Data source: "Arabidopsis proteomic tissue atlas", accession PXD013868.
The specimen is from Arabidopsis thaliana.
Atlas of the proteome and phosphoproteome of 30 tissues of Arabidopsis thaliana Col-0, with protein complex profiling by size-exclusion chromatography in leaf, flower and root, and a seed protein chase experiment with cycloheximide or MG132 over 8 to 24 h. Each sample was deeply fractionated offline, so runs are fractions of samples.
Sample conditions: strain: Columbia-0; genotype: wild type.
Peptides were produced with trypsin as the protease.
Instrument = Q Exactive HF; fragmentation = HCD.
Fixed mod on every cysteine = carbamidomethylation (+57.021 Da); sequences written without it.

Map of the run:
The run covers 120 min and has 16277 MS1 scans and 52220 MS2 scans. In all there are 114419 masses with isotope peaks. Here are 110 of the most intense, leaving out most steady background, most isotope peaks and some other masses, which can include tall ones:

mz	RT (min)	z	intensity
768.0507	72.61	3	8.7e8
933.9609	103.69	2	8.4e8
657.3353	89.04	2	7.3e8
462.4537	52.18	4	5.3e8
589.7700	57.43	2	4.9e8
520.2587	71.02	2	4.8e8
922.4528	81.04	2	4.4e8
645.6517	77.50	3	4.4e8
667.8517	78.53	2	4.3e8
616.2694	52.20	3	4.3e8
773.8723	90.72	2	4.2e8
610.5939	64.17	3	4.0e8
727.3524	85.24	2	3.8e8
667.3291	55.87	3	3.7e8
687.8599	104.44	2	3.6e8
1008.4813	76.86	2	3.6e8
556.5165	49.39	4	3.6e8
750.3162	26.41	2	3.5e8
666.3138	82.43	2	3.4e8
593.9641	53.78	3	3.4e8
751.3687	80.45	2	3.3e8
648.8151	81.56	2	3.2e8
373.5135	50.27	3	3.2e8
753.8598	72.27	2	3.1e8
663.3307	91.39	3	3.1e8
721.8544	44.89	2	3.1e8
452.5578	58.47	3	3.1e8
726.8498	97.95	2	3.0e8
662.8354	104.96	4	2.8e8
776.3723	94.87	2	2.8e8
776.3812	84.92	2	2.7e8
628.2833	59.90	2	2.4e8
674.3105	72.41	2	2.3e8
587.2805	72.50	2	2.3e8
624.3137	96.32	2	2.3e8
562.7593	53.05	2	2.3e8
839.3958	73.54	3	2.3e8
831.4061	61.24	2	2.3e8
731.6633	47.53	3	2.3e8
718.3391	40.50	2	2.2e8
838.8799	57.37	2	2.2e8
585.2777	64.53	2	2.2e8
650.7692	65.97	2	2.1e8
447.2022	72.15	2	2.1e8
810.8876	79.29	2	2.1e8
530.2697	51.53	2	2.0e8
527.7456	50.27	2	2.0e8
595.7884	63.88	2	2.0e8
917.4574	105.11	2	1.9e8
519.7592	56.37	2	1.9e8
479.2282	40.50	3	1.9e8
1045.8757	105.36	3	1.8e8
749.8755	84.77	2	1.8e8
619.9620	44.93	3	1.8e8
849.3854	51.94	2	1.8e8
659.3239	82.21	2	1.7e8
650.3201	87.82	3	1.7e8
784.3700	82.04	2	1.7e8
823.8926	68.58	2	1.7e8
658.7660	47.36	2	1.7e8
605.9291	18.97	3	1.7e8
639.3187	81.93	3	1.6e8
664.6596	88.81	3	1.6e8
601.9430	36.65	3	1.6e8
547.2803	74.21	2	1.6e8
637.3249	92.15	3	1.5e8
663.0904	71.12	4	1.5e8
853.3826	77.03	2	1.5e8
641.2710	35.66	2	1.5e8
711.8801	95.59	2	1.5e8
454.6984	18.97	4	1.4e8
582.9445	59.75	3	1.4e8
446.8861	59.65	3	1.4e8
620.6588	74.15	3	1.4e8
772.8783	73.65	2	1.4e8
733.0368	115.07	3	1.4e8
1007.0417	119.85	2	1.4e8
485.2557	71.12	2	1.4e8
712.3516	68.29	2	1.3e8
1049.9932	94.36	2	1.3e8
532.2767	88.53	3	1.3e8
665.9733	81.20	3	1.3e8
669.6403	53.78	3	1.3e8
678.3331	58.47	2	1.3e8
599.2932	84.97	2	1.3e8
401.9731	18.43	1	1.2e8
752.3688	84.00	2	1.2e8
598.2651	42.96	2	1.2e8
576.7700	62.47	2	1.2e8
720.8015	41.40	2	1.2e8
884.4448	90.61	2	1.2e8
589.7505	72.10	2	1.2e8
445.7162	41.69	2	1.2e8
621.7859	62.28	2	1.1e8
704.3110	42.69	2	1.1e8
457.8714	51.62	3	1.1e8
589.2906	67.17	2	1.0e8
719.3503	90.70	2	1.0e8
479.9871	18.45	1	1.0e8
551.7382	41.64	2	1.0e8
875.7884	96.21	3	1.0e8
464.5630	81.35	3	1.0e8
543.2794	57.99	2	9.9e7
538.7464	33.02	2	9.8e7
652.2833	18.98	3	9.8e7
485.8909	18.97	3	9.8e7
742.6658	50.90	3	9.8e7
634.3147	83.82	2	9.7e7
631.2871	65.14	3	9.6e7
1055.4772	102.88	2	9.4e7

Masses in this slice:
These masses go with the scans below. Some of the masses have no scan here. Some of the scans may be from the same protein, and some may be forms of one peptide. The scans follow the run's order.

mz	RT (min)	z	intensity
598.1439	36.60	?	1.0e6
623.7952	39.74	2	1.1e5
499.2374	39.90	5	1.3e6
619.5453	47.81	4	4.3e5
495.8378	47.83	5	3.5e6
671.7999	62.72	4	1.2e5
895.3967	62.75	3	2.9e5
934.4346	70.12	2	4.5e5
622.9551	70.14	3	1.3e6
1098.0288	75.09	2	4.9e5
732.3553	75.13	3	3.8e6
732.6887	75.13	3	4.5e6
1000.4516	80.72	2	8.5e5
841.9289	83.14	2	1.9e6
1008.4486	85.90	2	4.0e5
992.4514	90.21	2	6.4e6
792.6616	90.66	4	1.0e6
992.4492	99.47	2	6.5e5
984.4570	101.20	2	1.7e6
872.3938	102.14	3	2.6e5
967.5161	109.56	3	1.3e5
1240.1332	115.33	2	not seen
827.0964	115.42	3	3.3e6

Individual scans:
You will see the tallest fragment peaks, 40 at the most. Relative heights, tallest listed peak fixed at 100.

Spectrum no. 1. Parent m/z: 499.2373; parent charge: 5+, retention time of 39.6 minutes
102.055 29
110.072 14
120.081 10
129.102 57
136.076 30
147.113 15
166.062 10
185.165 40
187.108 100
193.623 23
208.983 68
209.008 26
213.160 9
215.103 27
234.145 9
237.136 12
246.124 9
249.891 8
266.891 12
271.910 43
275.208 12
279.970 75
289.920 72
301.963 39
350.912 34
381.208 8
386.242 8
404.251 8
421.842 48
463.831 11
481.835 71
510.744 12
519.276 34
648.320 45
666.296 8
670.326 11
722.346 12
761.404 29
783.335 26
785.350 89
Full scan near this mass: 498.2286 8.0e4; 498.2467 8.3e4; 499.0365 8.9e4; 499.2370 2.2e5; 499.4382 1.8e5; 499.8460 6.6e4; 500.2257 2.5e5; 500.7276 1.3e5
Peaks accounted for:
* 147.11 = y1 +K
* 275.21 = y2 +K
* 404.25 = y3 +E
* 519.28 = y4 +D
* 648.32 = y5 +E
* 761.40 = y6 +L
* 381.21 = y6++
* 237.14 = b2 +VH
* 666.30 = b5 +YHE
* 129.10 = y1-H2O
* 386.24 = y3-H2O
* 193.62 = y3-H2O++
* 102.06 = imm E
* 110.07 = imm H
* 120.08 = imm F
* 136.08 = imm Y
Best hit: VHYHEFNKEEQM(+15.99)AALEDEKK with an M+1 precursor
Certainty: very likely
Alternatives: none found
Protein: Calcium-dependent lipid-binding protein (CLB, Q9LEX1)

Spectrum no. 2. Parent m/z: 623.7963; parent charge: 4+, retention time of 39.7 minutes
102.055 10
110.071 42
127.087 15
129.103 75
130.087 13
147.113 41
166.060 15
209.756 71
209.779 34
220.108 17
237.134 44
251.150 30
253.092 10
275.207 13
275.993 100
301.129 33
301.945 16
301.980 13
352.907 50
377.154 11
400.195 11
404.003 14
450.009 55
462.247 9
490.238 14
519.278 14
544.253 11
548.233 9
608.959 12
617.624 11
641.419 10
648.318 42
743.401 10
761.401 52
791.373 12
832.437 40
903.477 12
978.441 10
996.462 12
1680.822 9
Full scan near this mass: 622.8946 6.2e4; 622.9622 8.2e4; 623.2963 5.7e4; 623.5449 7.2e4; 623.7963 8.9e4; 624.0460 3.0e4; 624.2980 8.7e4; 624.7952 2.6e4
Peaks accounted for:
* 147.11 = y1 +K
* 275.21 = y2 +K
* 519.28 = y4 +DE
* 648.32 = y5 +E
* 761.40 = y6 +L
* 832.44 = y7 +A
* 903.48 = y8 +A
* 237.13 = b2 +VH
* 400.20 = b3 +Y
* 129.10 = y1-H2O
* 130.09 = y1-NH3
* 978.44 = b16-NH3++
* 102.06 = imm E
* 110.07 = imm H
Best hit: VHYHEFNKEEQM(+15.99)AALEDEKK with an M+1 precursor
Certainty: very likely
Alternatives: none found
Protein: Calcium-dependent lipid-binding protein (CLB, Q9LEX1)

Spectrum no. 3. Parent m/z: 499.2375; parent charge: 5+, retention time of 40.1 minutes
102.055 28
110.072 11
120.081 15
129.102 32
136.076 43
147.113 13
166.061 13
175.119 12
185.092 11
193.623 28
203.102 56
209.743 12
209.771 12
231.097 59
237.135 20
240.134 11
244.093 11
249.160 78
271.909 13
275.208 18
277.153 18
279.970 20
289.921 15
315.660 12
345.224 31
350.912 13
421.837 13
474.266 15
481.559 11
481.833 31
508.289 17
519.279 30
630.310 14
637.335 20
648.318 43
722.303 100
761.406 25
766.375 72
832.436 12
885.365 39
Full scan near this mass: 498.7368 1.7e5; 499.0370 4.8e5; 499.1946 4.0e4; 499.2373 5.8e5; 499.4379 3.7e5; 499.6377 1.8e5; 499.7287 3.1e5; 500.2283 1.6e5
Peaks accounted for:
* 147.11 = y1 +K
* 275.21 = y2 +K
* 519.28 = y4 +DE
* 648.32 = y5 +E
* 761.41 = y6 +L
* 832.44 = y7 +A
* 237.14 = b2 +VH
* 129.10 = y1-H2O
* 193.62 = y3-H2O++
* 630.31 = y5-H2O
* 315.66 = y5-H2O++
* 102.06 = imm E
* 110.07 = imm H
* 120.08 = imm F
* 136.08 = imm Y
Best hit: VHYHEFNKEEQM(+15.99)AALEDEKK with an M+1 precursor
Certainty: very likely
Alternatives: none found
Protein: Calcium-dependent lipid-binding protein (CLB, Q9LEX1)

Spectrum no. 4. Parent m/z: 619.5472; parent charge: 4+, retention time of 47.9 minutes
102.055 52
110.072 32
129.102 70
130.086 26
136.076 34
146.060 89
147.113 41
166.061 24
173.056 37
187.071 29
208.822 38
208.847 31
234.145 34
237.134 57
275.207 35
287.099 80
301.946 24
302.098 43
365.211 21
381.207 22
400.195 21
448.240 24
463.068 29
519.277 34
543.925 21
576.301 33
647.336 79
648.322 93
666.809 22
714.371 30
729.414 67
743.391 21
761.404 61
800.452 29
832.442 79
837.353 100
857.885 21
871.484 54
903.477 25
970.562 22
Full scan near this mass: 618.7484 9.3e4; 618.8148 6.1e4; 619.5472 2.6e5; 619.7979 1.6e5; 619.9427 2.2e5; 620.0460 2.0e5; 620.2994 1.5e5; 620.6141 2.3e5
Peaks accounted for:
* 147.11 = y1 +K
* 275.21 = y2 +K
* 519.28 = y4 +DE
* 648.32 = y5 +E
* 761.40 = y6 +L
* 381.21 = y6++
* 832.44 = y7 +A
* 903.48 = y8 +A
* 237.13 = b2 +VH
* 400.20 = b3 +Y
* 857.89 = b14++
* 129.10 = y1-H2O
* 130.09 = y1-NH3
* 743.39 = y6-H2O
* 102.06 = imm E
* 110.07 = imm H
* 136.08 = imm Y
Best hit: VHYHEFNKEEQMAALEDEKK
Certainty: very likely
Alternatives: none found
Protein: Calcium-dependent lipid-binding protein (CLB, Q9LEX1)
Probably co-isolated: DGEEGEEAAVAAPEEVKK [z=3] - b2 173.06, b3 302.10, y6 729.41, y7 800.45, y8 871.48, y9 970.56

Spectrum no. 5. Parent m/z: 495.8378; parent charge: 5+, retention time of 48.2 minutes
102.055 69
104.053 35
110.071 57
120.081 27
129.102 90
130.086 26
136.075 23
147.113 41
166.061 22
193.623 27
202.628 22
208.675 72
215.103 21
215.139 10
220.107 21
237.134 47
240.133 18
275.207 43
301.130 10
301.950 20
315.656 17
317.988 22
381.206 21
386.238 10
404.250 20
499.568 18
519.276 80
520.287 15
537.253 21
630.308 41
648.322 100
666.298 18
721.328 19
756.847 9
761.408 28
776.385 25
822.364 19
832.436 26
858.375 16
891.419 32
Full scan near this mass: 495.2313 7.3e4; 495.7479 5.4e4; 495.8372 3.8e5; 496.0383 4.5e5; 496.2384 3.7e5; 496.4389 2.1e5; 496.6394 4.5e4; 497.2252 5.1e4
The same neutral mass as scan 4, in a different charge state and at about the same time. Recurring here: that scan's b2, y1, y2, y4, y5, y6, y6++ and y7.
Peaks accounted for:
* 147.11 = y1 +K
* 275.21 = y2 +K
* 404.25 = y3 +E
* 202.63 = y3++
* 519.28 = y4 +D
* 648.32 = y5 +E
* 761.41 = y6 +L
* 381.21 = y6++
* 832.44 = y7 +A
* 237.13 = b2 +VH
* 537.25 = b4 +YH
* 666.30 = b5 +E
* 721.33 = b11++
* 822.36 = b13++ +MA
* 129.10 = y1-H2O
* 130.09 = y1-NH3
* 386.24 = y3-H2O
* 193.62 = y3-H2O++
* 630.31 = y5-H2O
* 315.66 = y5-H2O++
* 301.13 = int HY
* 102.06 = imm E
* 104.05 = imm M
* 110.07 = imm H
* 120.08 = imm F
* 136.08 = imm Y
Best hit: VHYHEFNKEEQMAALEDEKK
Certainty: near certain
Alternatives: none found
Protein: Calcium-dependent lipid-binding protein (CLB, Q9LEX1)

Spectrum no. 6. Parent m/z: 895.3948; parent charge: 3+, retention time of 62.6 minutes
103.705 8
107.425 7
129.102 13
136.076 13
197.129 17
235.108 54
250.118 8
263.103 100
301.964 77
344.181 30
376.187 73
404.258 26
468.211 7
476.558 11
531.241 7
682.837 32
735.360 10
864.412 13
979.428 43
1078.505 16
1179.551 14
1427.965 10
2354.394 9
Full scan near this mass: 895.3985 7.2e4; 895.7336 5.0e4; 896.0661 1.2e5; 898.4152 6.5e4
Peaks accounted for:
* 404.26 = y3 +TRK
* 735.36 = y6 +TDD
* 864.41 = y7 +E
* 979.43 = y8 +D
* 1078.51 = y9 +V
* 1179.55 = y10 +T
* 263.10 = b2 +DF
* 376.19 = b3 +L
* 129.10 = y1-H2O
* 531.24 = y9-NH3++
* 235.11 = a2
* 136.08 = imm Y
Best hit: DFLYTDM(+15.99)KTENMTVDETDDTRK
Certainty: likely
Alternatives: DFLYTDMKTENM(+15.99)TVDETDDTRK (long shot)
Too few site-determining ions to place the modification firmly.
Protein: Putative ion channel POLLUX-like 1 (At5g02940, Q8VZM7)

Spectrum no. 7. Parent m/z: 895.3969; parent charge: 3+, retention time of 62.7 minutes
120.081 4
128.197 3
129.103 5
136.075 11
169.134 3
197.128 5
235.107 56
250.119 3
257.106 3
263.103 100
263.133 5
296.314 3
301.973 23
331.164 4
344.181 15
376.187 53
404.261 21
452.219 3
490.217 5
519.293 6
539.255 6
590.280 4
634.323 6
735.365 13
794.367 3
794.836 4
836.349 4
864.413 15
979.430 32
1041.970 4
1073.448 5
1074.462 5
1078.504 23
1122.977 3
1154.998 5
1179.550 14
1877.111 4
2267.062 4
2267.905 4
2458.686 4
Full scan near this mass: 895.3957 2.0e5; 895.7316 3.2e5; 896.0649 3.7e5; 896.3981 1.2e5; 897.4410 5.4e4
Peaks accounted for:
* 404.26 = y3 +TRK
* 519.29 = y4 +D
* 634.32 = y5 +D
* 735.37 = y6 +T
* 864.41 = y7 +E
* 979.43 = y8 +D
* 490.22 = y8++
* 1078.50 = y9 +V
* 1179.55 = y10 +T
* 590.28 = y10++
* 1155.00 = y19++
* 263.10 = b2 +DF
* 376.19 = b3 +L
* 539.26 = b4 +Y
* 129.10 = y1-H2O
* 794.84 = b13-H2O++
* 1074.46 = b18-H2O++
* 235.11 = a2
* 120.08 = imm F
* 136.08 = imm Y
Best hit: DFLYTDM(+15.99)KTENMTVDETDDTRK
Certainty: very likely
Alternatives: DFLYTDMKTENM(+15.99)TVDETDDTRK (long shot)
Too few site-determining ions to place the modification firmly.
Protein: Putative ion channel POLLUX-like 1 (At5g02940, Q8VZM7)

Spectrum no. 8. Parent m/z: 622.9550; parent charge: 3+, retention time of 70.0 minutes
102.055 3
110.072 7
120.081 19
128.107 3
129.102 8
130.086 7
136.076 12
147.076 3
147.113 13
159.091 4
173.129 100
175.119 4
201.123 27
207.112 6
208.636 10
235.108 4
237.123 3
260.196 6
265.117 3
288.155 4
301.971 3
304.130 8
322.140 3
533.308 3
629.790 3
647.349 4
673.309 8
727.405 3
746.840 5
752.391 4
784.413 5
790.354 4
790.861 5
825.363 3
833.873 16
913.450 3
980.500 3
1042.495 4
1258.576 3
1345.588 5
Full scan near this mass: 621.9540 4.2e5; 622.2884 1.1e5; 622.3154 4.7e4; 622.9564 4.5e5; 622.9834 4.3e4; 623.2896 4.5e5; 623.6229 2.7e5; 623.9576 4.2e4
Peaks accounted for:
* 147.11 = y1 +K
* 260.20 = y2 +I
* 533.31 = y4 +SW
* 647.35 = y5 +N
* 784.41 = y6 +H
* 913.45 = y7 +E
* 1042.50 = y8 +E
* 1258.58 = y10 +SE
* 629.79 = y10++
* 1345.59 = y11 +S
* 673.31 = y11++
* 746.84 = y12++ +F
* 790.35 = y13++ +S
* 833.87 = y14++ +S
* 201.12 = b2 +SL
* 288.16 = b3 +S
* 825.36 = b8
* 129.10 = y1-H2O
* 130.09 = y1-NH3
* 173.13 = a2
* 207.11 = int SF-CO
* 235.11 = int SF
* 304.13 = int SSF-H2O
* 322.14 = int SSF
* 102.06 = imm E
* 110.07 = imm H
* 120.08 = imm F
* 159.09 = imm W
* 790.86 = y13++ isotope
Best hit: SLSSFSSEEEHNSWIK
Certainty: near certain
Alternatives: none found
Protein: Probable trehalose-phosphate phosphatase J (TPPJ, Q5HZ05)

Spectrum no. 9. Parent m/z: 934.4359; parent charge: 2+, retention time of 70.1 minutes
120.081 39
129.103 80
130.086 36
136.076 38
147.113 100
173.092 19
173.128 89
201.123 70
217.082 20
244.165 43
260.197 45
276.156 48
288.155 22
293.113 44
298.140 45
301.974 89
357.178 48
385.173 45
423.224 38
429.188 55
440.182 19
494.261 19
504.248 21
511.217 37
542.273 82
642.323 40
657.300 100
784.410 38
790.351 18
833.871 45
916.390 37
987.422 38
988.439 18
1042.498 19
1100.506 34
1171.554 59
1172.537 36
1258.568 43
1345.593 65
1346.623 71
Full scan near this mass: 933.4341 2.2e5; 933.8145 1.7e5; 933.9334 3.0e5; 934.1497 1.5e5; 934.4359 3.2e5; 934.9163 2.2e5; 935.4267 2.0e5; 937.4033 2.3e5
Peaks accounted for:
* 147.11 = y1 +K
* 260.20 = y2 +I
* 784.41 = y6
* 1042.50 = y8 +EE
* 1258.57 = y10 +SE
* 1345.59 = y11 +S
* 790.35 = y13++ +SF
* 833.87 = y14++ +S
* 201.12 = b2 +SL
* 288.16 = b3 +S
* 129.10 = y1-H2O
* 130.09 = y1-NH3
* 357.18 = b4-H2O
* 504.25 = b5-H2O
* 173.13 = a2
* 217.08 = int SE
* 120.08 = imm F
Best hit: SLSSFSSEEEHNSWIK with an M+1 precursor
Certainty: near certain
Alternatives: none found
Protein: Probable trehalose-phosphate phosphatase J (TPPJ, Q5HZ05)

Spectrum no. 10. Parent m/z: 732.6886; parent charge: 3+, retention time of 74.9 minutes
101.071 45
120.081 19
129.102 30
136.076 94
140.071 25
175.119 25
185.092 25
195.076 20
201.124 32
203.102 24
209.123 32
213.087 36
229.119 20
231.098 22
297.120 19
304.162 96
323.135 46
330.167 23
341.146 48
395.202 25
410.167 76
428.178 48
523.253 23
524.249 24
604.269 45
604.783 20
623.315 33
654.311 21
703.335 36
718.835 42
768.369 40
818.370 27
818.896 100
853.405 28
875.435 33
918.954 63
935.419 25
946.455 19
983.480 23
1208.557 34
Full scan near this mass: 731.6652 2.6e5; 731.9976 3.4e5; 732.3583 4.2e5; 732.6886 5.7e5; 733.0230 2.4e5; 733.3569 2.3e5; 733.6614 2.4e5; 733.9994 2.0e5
Peaks accounted for:
* 175.12 = y1 +R
* 304.16 = y2 +E
* 604.27 = y5 +GQD
* 703.34 = y6 +V
* 818.37 = y7 +D
* 946.46 = y8 +K
* 1208.56 = y10 +FD
* 604.78 = y10++
* 654.31 = y11++ +V
* 718.84 = y12++ +E
* 768.37 = y13++ +V
* 818.90 = y14++ +T
* 875.44 = y15++ +L
* 918.95 = y16++ +S
* 231.10 = b2 +ET
* 213.09 = b2-H2O
* 341.15 = b3-H2O
* 428.18 = b4-H2O
* 203.10 = a2
* 201.12 = int SL
* 229.12 = int VE
* 330.17 = int TVE
* 101.07 = imm Q
* 120.08 = imm F
Best hit: ETQSLTVEVFDKDVGQDER with an M+1 precursor
Certainty: near certain
Alternatives: none found
Protein: Calcium-dependent lipid-binding protein (CLB, Q9LEX1)

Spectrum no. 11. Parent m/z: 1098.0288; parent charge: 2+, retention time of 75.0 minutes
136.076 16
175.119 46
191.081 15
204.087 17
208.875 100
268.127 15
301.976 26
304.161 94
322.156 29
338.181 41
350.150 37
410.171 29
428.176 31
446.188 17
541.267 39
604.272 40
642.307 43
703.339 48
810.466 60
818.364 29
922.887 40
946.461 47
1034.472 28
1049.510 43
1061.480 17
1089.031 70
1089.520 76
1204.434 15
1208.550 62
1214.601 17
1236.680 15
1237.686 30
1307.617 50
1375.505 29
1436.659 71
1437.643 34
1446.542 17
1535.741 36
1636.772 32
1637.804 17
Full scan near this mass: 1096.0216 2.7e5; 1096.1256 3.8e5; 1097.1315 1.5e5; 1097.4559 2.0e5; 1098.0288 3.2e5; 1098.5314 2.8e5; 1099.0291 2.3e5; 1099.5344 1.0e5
Peaks accounted for:
* 175.12 = y1 +R
* 304.16 = y2 +E
* 604.27 = y5 +GQD
* 703.34 = y6 +V
* 818.36 = y7 +D
* 946.46 = y8 +K
* 1061.48 = y9 +D
* 1208.55 = y10 +F
* 1307.62 = y11 +V
* 1436.66 = y12 +E
* 1535.74 = y13 +V
* 1636.77 = y14 +T
* 446.19 = b4
* 428.18 = b4-H2O
* 541.27 = b5-H2O
* 642.31 = b6-H2O
* 1089.03 = p-H2O++
* 1089.52 = p-NH3++
Best hit: ETQSLTVEVFDKDVGQDER
Certainty: near certain
Alternatives: none found
Protein: Calcium-dependent lipid-binding protein (CLB, Q9LEX1)

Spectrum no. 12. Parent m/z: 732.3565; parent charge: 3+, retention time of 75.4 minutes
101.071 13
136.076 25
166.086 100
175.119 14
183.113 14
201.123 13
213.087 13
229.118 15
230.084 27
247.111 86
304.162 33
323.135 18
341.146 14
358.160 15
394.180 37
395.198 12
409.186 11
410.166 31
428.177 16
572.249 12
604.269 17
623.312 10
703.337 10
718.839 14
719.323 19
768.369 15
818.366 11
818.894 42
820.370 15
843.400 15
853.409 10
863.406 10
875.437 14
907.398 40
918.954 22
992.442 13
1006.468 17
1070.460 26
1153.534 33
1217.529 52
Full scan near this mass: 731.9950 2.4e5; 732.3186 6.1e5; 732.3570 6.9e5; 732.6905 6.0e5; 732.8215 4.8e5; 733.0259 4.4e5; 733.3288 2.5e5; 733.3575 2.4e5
Same neutral mass as scan 11, in a different charge state and at about the same time. Recurring here: scan 11's y1, y2, y5, y6 and y7.
Peaks accounted for:
* 175.12 = y1 +R
* 304.16 = y2 +E
* 604.27 = y5 +GQD
* 703.34 = y6 +V
* 818.37 = y7 +D
* 718.84 = y12++
* 768.37 = y13++ +V
* 818.89 = y14++ +T
* 875.44 = y15++ +L
* 918.95 = y16++ +S
* 213.09 = b2-H2O
* 341.15 = b3-H2O
* 428.18 = b4-H2O
* 101.07 = imm Q
Best hit: ETQSLTVEVFDKDVGQDER
Certainty: near certain
Alternatives: none found
Protein: Calcium-dependent lipid-binding protein (CLB, Q9LEX1)

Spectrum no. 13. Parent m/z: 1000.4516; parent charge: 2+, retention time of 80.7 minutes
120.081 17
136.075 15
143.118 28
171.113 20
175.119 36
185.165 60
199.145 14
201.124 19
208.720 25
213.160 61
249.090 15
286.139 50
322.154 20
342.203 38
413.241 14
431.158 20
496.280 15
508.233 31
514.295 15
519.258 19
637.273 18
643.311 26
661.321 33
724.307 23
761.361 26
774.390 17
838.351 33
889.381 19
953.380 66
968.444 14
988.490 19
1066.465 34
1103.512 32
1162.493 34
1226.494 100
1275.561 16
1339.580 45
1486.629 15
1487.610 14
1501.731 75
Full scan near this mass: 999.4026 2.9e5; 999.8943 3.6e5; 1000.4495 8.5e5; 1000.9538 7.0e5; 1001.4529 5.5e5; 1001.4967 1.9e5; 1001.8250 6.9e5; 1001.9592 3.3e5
Peaks accounted for:
* 175.12 = y1 +R
* 322.15 = y2 +M(+15.99)
* 508.23 = y3 +W
* 637.27 = y4 +E
* 724.31 = y5 +S
* 838.35 = y6 +N
* 953.38 = y7 +D
* 1066.47 = y8 +I
* 1226.49 = y9 +C
* 1339.58 = y10 +I
* 1486.63 = y11 +M(+15.99)
* 213.16 = b2 +VL
* 342.20 = b3 +E
* 413.24 = b4 +A
* 514.30 = b5 +T
* 661.32 = b6 +M(+15.99)
* 889.38 = y7-CH4SO
* 1162.49 = y9-CH4SO
* 496.28 = b5-H2O
* 643.31 = b6-H2O
* 185.17 = a2
* 968.44 = p-CH4SO++
* 249.09 = int TM(+15.99)
Best hit: VLEATM(+15.99)ICIDNSEWM(+15.99)R
Certainty: near certain
Alternatives: none found
Protein: 26S proteasome non-ATPase regulatory subunit 4 homolog (RPN10, P55034)

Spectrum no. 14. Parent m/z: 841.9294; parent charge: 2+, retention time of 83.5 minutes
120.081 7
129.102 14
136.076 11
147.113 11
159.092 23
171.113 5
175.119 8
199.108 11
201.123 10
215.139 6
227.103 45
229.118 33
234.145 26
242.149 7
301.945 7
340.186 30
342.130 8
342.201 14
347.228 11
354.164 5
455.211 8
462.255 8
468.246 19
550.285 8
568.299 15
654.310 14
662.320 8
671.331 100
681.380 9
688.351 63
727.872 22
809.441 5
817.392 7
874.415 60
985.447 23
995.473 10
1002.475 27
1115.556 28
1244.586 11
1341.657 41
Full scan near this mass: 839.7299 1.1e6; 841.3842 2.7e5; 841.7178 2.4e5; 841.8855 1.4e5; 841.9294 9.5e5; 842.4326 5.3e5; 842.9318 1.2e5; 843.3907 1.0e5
Peaks accounted for:
* 147.11 = y1 +K
* 234.15 = y2 +S
* 347.23 = y3 +I
* 462.26 = y4 +D
* 688.35 = y6 +PE
* 817.39 = y7 +E
* 874.42 = y8 +G
* 1002.48 = y9 +Q
* 1115.56 = y10 +L
* 1341.66 = y12 +PE
* 671.33 = y12++
* 727.87 = y13++ +L
* 229.12 = b2 +LD
* 342.20 = b3 +L
* 568.30 = b5 +PE
* 681.38 = b6 +L
* 809.44 = b7 +Q
* 129.10 = y1-H2O
* 985.45 = y9-NH3
* 662.32 = y12-H2O++
* 550.29 = b5-H2O
* 201.12 = a2
* 199.11 = int PE-CO
* 227.10 = int PE
* 242.15 = int LQ
* 340.19 = int LPE
* 342.13 = int PED
* 455.21 = int DLPE
* 468.25 = int PELQ
* 654.31 = int PELQGE
Best hit: LDLPELQGEPEDISK
Certainty: near certain
Alternatives: none found
Protein: Inosine triphosphate pyrophosphatase (At4g13720, Q8L968)

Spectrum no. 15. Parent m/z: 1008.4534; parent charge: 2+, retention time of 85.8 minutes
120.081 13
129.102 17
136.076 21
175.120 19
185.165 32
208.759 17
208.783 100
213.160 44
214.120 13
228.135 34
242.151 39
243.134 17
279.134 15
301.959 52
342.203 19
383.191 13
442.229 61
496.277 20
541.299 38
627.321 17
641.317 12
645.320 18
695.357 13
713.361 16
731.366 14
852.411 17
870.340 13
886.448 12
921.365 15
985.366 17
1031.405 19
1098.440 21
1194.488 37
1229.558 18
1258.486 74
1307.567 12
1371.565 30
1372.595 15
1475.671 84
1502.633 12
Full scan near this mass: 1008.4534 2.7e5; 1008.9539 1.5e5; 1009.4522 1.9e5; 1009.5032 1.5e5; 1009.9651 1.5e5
Relative to scan 13, this peptide measures about 16.00 Da heavier. Recurring here: that scan's b2, b3 and y1. Shifted by that mass: that scan's y11 to 1502.63.
Peaks accounted for:
* 175.12 = y1 +R
* 870.34 = y6
* 985.37 = y7 +D
* 1098.44 = y8 +I
* 1258.49 = y9 +C
* 1371.57 = y10 +I
* 1502.63 = y11 +M
* 213.16 = b2 +VL
* 342.20 = b3 +E
* 645.32 = b6 +ATM
* 921.37 = y7-CH4SO
* 1194.49 = y9-CH4SO
* 1307.57 = y10-CH4SO
* 496.28 = b5-H2O
* 627.32 = b6-H2O
* 185.17 = a2
Best hit: VLEATMICIDNSEW(+31.99)M(+15.99)R
Certainty: very likely
Alternatives: none found
Protein: 26S proteasome non-ATPase regulatory subunit 4 homolog (RPN10, P55034)

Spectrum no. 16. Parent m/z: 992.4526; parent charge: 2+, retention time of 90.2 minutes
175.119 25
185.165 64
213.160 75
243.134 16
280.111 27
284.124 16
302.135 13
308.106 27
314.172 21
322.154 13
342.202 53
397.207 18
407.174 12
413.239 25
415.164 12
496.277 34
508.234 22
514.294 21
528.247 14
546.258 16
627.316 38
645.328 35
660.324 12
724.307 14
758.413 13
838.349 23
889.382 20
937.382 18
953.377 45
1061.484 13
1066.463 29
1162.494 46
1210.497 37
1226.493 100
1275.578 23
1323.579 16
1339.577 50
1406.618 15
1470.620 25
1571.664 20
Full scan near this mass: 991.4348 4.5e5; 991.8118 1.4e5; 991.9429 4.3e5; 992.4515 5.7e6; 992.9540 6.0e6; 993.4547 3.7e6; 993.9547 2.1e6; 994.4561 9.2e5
Against scan 13, this peptide measures about 16.00 Da lighter. Shared peaks include scan 13's y2, y3, y5, y6, y7, y8, y9 and y10. Shifted by that mass: scan 13's b6 to 645.33, y11 to 1470.62.
Peaks accounted for:
* 175.12 = y1 +R
* 322.15 = y2 +M(+15.99)
* 508.23 = y3 +W
* 724.31 = y5 +SE
* 838.35 = y6 +N
* 953.38 = y7 +D
* 1066.46 = y8 +I
* 1226.49 = y9 +C
* 1339.58 = y10 +I
* 1470.62 = y11 +M
* 1571.66 = y12 +T
* 213.16 = b2 +VL
* 342.20 = b3 +E
* 413.24 = b4 +A
* 645.33 = b6 +TM
* 758.41 = b7 +I
* 889.38 = y7-CH4SO
* 1162.49 = y9-CH4SO
* 1275.58 = y10-CH4SO
* 1406.62 = y11-CH4SO
* 496.28 = b5-H2O
* 627.32 = b6-H2O
* 185.17 = a2
* 243.13 = int LE
* 284.12 = int EAT-H2O
* 302.14 = int EAT
* 314.17 = int LEA
Best hit: VLEATMICIDNSEWM(+15.99)R
Certainty: near certain
Alternatives: none found
Protein: 26S proteasome non-ATPase regulatory subunit 4 homolog (RPN10, P55034)

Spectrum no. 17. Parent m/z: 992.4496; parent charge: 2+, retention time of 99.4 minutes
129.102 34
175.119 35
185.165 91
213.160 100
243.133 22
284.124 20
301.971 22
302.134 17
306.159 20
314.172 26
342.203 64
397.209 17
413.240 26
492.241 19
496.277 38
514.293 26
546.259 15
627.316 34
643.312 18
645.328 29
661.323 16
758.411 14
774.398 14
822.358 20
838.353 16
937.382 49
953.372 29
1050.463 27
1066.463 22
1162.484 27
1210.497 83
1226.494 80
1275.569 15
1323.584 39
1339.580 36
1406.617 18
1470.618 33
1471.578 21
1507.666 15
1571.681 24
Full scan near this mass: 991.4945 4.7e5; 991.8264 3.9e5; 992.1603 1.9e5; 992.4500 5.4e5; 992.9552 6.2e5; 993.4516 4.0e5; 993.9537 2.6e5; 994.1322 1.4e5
The same precursor as scan 16, but 9 min later. A modification may sit on another residue here, which would move the fragments between the two sites. Shared peaks include that scan's b2, b3, b4, y1, y11 and y12.
Peaks accounted for:
* 175.12 = y1 +R
* 306.16 = y2 +M
* 492.24 = y3 +W
* 822.36 = y6 +NSE
* 937.38 = y7 +D
* 1050.46 = y8 +I
* 1210.50 = y9 +C
* 1323.58 = y10 +I
* 1470.62 = y11 +M(+15.99)
* 1571.68 = y12 +T
* 213.16 = b2 +VL
* 342.20 = b3 +E
* 413.24 = b4 +A
* 514.29 = b5 +T
* 661.32 = b6 +M(+15.99)
* 1406.62 = y11-CH4SO
* 1507.67 = y12-CH4SO
* 496.28 = b5-H2O
* 643.31 = b6-H2O
* 185.17 = a2
* 243.13 = int LE
* 284.12 = int EAT-H2O
* 302.13 = int EAT
* 314.17 = int LEA
Best hit: VLEATM(+15.99)ICIDNSEWMR
Certainty: near certain
Alternatives: none found
Protein: 26S proteasome non-ATPase regulatory subunit 4 homolog (RPN10, P55034)

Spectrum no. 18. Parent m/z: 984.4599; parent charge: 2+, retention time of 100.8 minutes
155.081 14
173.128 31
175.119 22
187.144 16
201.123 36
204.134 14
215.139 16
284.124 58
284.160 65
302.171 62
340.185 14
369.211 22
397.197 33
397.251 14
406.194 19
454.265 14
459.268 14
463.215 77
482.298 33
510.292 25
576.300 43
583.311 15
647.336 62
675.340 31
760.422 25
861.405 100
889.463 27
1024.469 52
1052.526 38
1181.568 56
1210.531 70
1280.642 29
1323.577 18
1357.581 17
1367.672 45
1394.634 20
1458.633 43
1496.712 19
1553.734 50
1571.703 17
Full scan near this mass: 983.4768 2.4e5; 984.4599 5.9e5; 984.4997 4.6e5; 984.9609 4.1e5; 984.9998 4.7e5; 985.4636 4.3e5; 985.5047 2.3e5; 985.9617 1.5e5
Peaks accounted for:
* 175.12 = y1 +R
* 1323.58 = y10
* 1458.63 = b13-H2O
Best hit: VLEATMICIDNSEWMR
Certainty: toss-up
Alternatives: TLSCTSSYERGGSNRHR (long shot)
More than one sequence is compatible with the scan.
Protein: 26S proteasome non-ATPase regulatory subunit 4 homolog (RPN10, P55034), if the peptide is right
Probably co-isolated: SLTLGESVEYEIALGSDGK [z=2] - b2 201.12, y2 204.13, b3 302.17, y4 406.19, y5 463.22, y6 576.30, y7 647.34, y8 760.42, y9 889.46, y10 1052.53, y11 1181.57, y12 1280.64, y13 1367.67, y14 1496.71, y15 1553.73

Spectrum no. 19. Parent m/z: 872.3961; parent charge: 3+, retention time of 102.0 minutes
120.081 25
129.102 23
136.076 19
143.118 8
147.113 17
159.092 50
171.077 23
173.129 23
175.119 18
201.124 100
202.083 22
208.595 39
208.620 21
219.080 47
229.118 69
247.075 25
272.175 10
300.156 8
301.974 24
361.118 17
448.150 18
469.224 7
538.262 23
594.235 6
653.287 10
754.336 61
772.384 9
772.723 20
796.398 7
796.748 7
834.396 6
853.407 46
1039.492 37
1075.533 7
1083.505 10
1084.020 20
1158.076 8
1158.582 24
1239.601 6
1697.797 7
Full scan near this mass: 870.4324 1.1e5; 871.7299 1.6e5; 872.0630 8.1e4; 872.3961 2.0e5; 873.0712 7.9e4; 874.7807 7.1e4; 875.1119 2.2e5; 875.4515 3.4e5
Peaks accounted for:
* 175.12 = y1 +R
* 538.26 = y4 +SFE
* 653.29 = y5 +D
* 754.34 = y6 +T
* 853.41 = y7 +V
* 1039.49 = y8 +W
* 1239.60 = y10 +SL
* 247.08 = b2 +DM
* 361.12 = b3 +N
* 448.15 = b4 +S
* 219.08 = a2
* 173.13 = int IS-CO
* 201.12 = int IS
* 202.08 = int NS
* 120.08 = imm F
* 136.08 = imm Y
* 159.09 = imm W
Best hit: DMNSPAYHPTM(+15.99)ISLWVTDSFER with an M+2 precursor
Certainty: near certain
Alternatives: none found
Protein: Eukaryotic translation initiation factor 4G (EIF4G, Q76E23)

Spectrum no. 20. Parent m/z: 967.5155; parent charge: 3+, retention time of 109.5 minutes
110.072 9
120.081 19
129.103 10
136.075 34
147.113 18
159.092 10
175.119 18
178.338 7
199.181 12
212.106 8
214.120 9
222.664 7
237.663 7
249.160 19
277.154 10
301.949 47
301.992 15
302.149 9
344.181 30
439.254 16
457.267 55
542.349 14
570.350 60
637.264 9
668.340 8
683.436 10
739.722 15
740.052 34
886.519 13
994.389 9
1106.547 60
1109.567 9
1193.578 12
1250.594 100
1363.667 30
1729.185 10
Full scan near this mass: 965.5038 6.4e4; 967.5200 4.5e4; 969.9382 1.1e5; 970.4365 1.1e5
Peaks accounted for: no ion series assigned
Best hit: none found

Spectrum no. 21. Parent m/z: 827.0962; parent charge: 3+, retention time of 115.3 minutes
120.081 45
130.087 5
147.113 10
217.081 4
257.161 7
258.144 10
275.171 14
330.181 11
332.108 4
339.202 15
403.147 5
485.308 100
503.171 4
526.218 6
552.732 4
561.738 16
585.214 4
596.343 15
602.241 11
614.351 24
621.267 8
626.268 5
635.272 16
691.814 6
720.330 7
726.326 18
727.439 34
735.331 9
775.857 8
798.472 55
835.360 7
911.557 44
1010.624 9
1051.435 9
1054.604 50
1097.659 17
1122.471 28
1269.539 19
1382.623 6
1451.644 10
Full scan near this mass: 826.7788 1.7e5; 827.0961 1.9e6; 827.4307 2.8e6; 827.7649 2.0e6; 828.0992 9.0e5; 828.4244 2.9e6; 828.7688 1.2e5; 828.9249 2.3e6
Peaks accounted for:
* 147.11 = y1 +K
* 275.17 = y2 +Q
* 485.31 = y4 +PI
* 614.35 = y5 +E
* 727.44 = y6 +L
* 798.47 = y7 +A
* 911.56 = y8 +L
* 1010.62 = y9 +V
* 1097.66 = y10 +S
* 621.27 = b5
* 720.33 = b6 +V
* 835.36 = b7 +D
* 1051.44 = b9 +TD
* 526.22 = b9++
* 1122.47 = b10 +A
* 561.74 = b10++
* 1269.54 = b11 +F
* 635.27 = b11++
* 1382.62 = b12 +L
* 691.81 = b12++
* 735.33 = b13++ +S
* 130.09 = y1-NH3
* 257.16 = y2-H2O
* 258.14 = y2-NH3
* 596.34 = y5-H2O
* 552.73 = b10-H2O++
* 626.27 = b11-H2O++
* 1451.64 = b13-H2O
* 726.33 = b13-H2O++
* 775.86 = b14-H2O++
* 217.08 = int DT
* 332.11 = int DTD
* 339.20 = int PIQ
* 403.15 = int DTDA
* 120.08 = imm F
Best hit: GDRYEVDTDAFLSVLALEPIQK
Certainty: near certain
Alternatives: none found
Protein: Putative ion channel POLLUX-like 1 (At5g02940, Q8VZM7)

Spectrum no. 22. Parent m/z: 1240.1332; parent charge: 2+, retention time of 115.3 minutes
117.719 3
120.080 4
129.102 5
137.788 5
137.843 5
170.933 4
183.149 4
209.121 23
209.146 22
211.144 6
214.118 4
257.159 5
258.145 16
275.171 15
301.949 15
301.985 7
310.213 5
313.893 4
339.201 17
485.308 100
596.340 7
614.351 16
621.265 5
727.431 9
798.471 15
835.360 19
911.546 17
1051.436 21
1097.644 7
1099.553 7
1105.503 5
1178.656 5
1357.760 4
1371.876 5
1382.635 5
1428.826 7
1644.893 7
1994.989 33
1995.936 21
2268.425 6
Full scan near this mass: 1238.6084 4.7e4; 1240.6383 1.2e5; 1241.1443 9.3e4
Same neutral mass as scan 21, in a different charge state and at about the same time. The peaks in common include scan 21's b12, y2, y4, y5, y6, y7, y8 and y10.
Peaks accounted for:
* 275.17 = y2 +QK
* 485.31 = y4 +PI
* 614.35 = y5 +E
* 727.43 = y6 +L
* 798.47 = y7 +A
* 911.55 = y8 +L
* 1097.64 = y10 +SV
* 1428.83 = y13 +AFL
* 1644.89 = y15 +TD
* 621.27 = b5
* 835.36 = b7 +VD
* 1051.44 = b9 +TD
* 1382.64 = b12 +AFL
* 1994.99 = b18
* 129.10 = y1-H2O
* 257.16 = y2-H2O
* 258.15 = y2-NH3
* 596.34 = y5-H2O
* 183.15 = int PI-CO
* 211.14 = int PI
* 339.20 = int PIQ
* 120.08 = imm F
Best hit: GDRYEVDTDAFLSVLALEPIQK
Certainty: very likely
Alternatives: none found
Protein: Putative ion channel POLLUX-like 1 (At5g02940, Q8VZM7)

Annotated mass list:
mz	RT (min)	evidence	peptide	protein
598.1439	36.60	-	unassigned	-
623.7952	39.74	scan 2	VHYHEFNKEEQM(+15.99)AALEDEKK with an M+1 precursor	CLB
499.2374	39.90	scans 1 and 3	VHYHEFNKEEQM(+15.99)AALEDEKK with an M+1 precursor	CLB
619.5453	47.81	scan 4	VHYHEFNKEEQMAALEDEKK	CLB
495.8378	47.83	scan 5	VHYHEFNKEEQMAALEDEKK	CLB
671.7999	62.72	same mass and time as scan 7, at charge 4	DFLYTDM(+15.99)KTENMTVDETDDTRK (site uncertain)	At5g02940
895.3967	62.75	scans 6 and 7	DFLYTDM(+15.99)KTENMTVDETDDTRK (site uncertain)	At5g02940
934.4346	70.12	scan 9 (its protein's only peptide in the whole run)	SLSSFSSEEEHNSWIK with an M+1 precursor	TPPJ (rests on one peptide)
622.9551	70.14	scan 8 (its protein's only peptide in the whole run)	SLSSFSSEEEHNSWIK	TPPJ (rests on one peptide)
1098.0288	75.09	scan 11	ETQSLTVEVFDKDVGQDER	CLB
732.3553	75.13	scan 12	ETQSLTVEVFDKDVGQDER	CLB
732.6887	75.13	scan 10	ETQSLTVEVFDKDVGQDER with an M+1 precursor	CLB
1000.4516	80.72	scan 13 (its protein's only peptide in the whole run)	VLEATM(+15.99)ICIDNSEWM(+15.99)R	RPN10 (rests on one peptide)
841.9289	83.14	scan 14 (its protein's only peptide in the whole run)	LDLPELQGEPEDISK	At4g13720 (rests on one peptide)
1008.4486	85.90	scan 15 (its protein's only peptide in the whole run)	VLEATMICIDNSEW(+31.99)M(+15.99)R	RPN10 (rests on one peptide)
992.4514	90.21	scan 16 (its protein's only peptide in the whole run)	VLEATMICIDNSEWM(+15.99)R	RPN10 (rests on one peptide)
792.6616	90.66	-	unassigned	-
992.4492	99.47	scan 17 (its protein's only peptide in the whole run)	VLEATM(+15.99)ICIDNSEWMR	RPN10 (rests on one peptide)
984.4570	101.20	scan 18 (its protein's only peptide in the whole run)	VLEATMICIDNSEWMR (uncertain)	RPN10, if the peptide is right (rests on one peptide)
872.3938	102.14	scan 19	DMNSPAYHPTM(+15.99)ISLWVTDSFER with an M+2 precursor	EIF4G
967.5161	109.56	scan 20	unassigned	-
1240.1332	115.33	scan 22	GDRYEVDTDAFLSVLALEPIQK	At5g02940
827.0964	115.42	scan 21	GDRYEVDTDAFLSVLALEPIQK	At5g02940

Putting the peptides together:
- Scans 1, 2, 3, 4, 5, 10, 11 and 12: 2 peptides of Calcium-dependent lipid-binding protein (CLB, Q9LEX1). These scans cover residues 323-341 and 386-405 of its 510 residues.
- Scans 6, 7, 21 and 22: 2 peptides of Putative ion channel POLLUX-like 1 (At5g02940, Q8VZM7). These scans cover residues 355-376 and 497-518 of its 813 residues.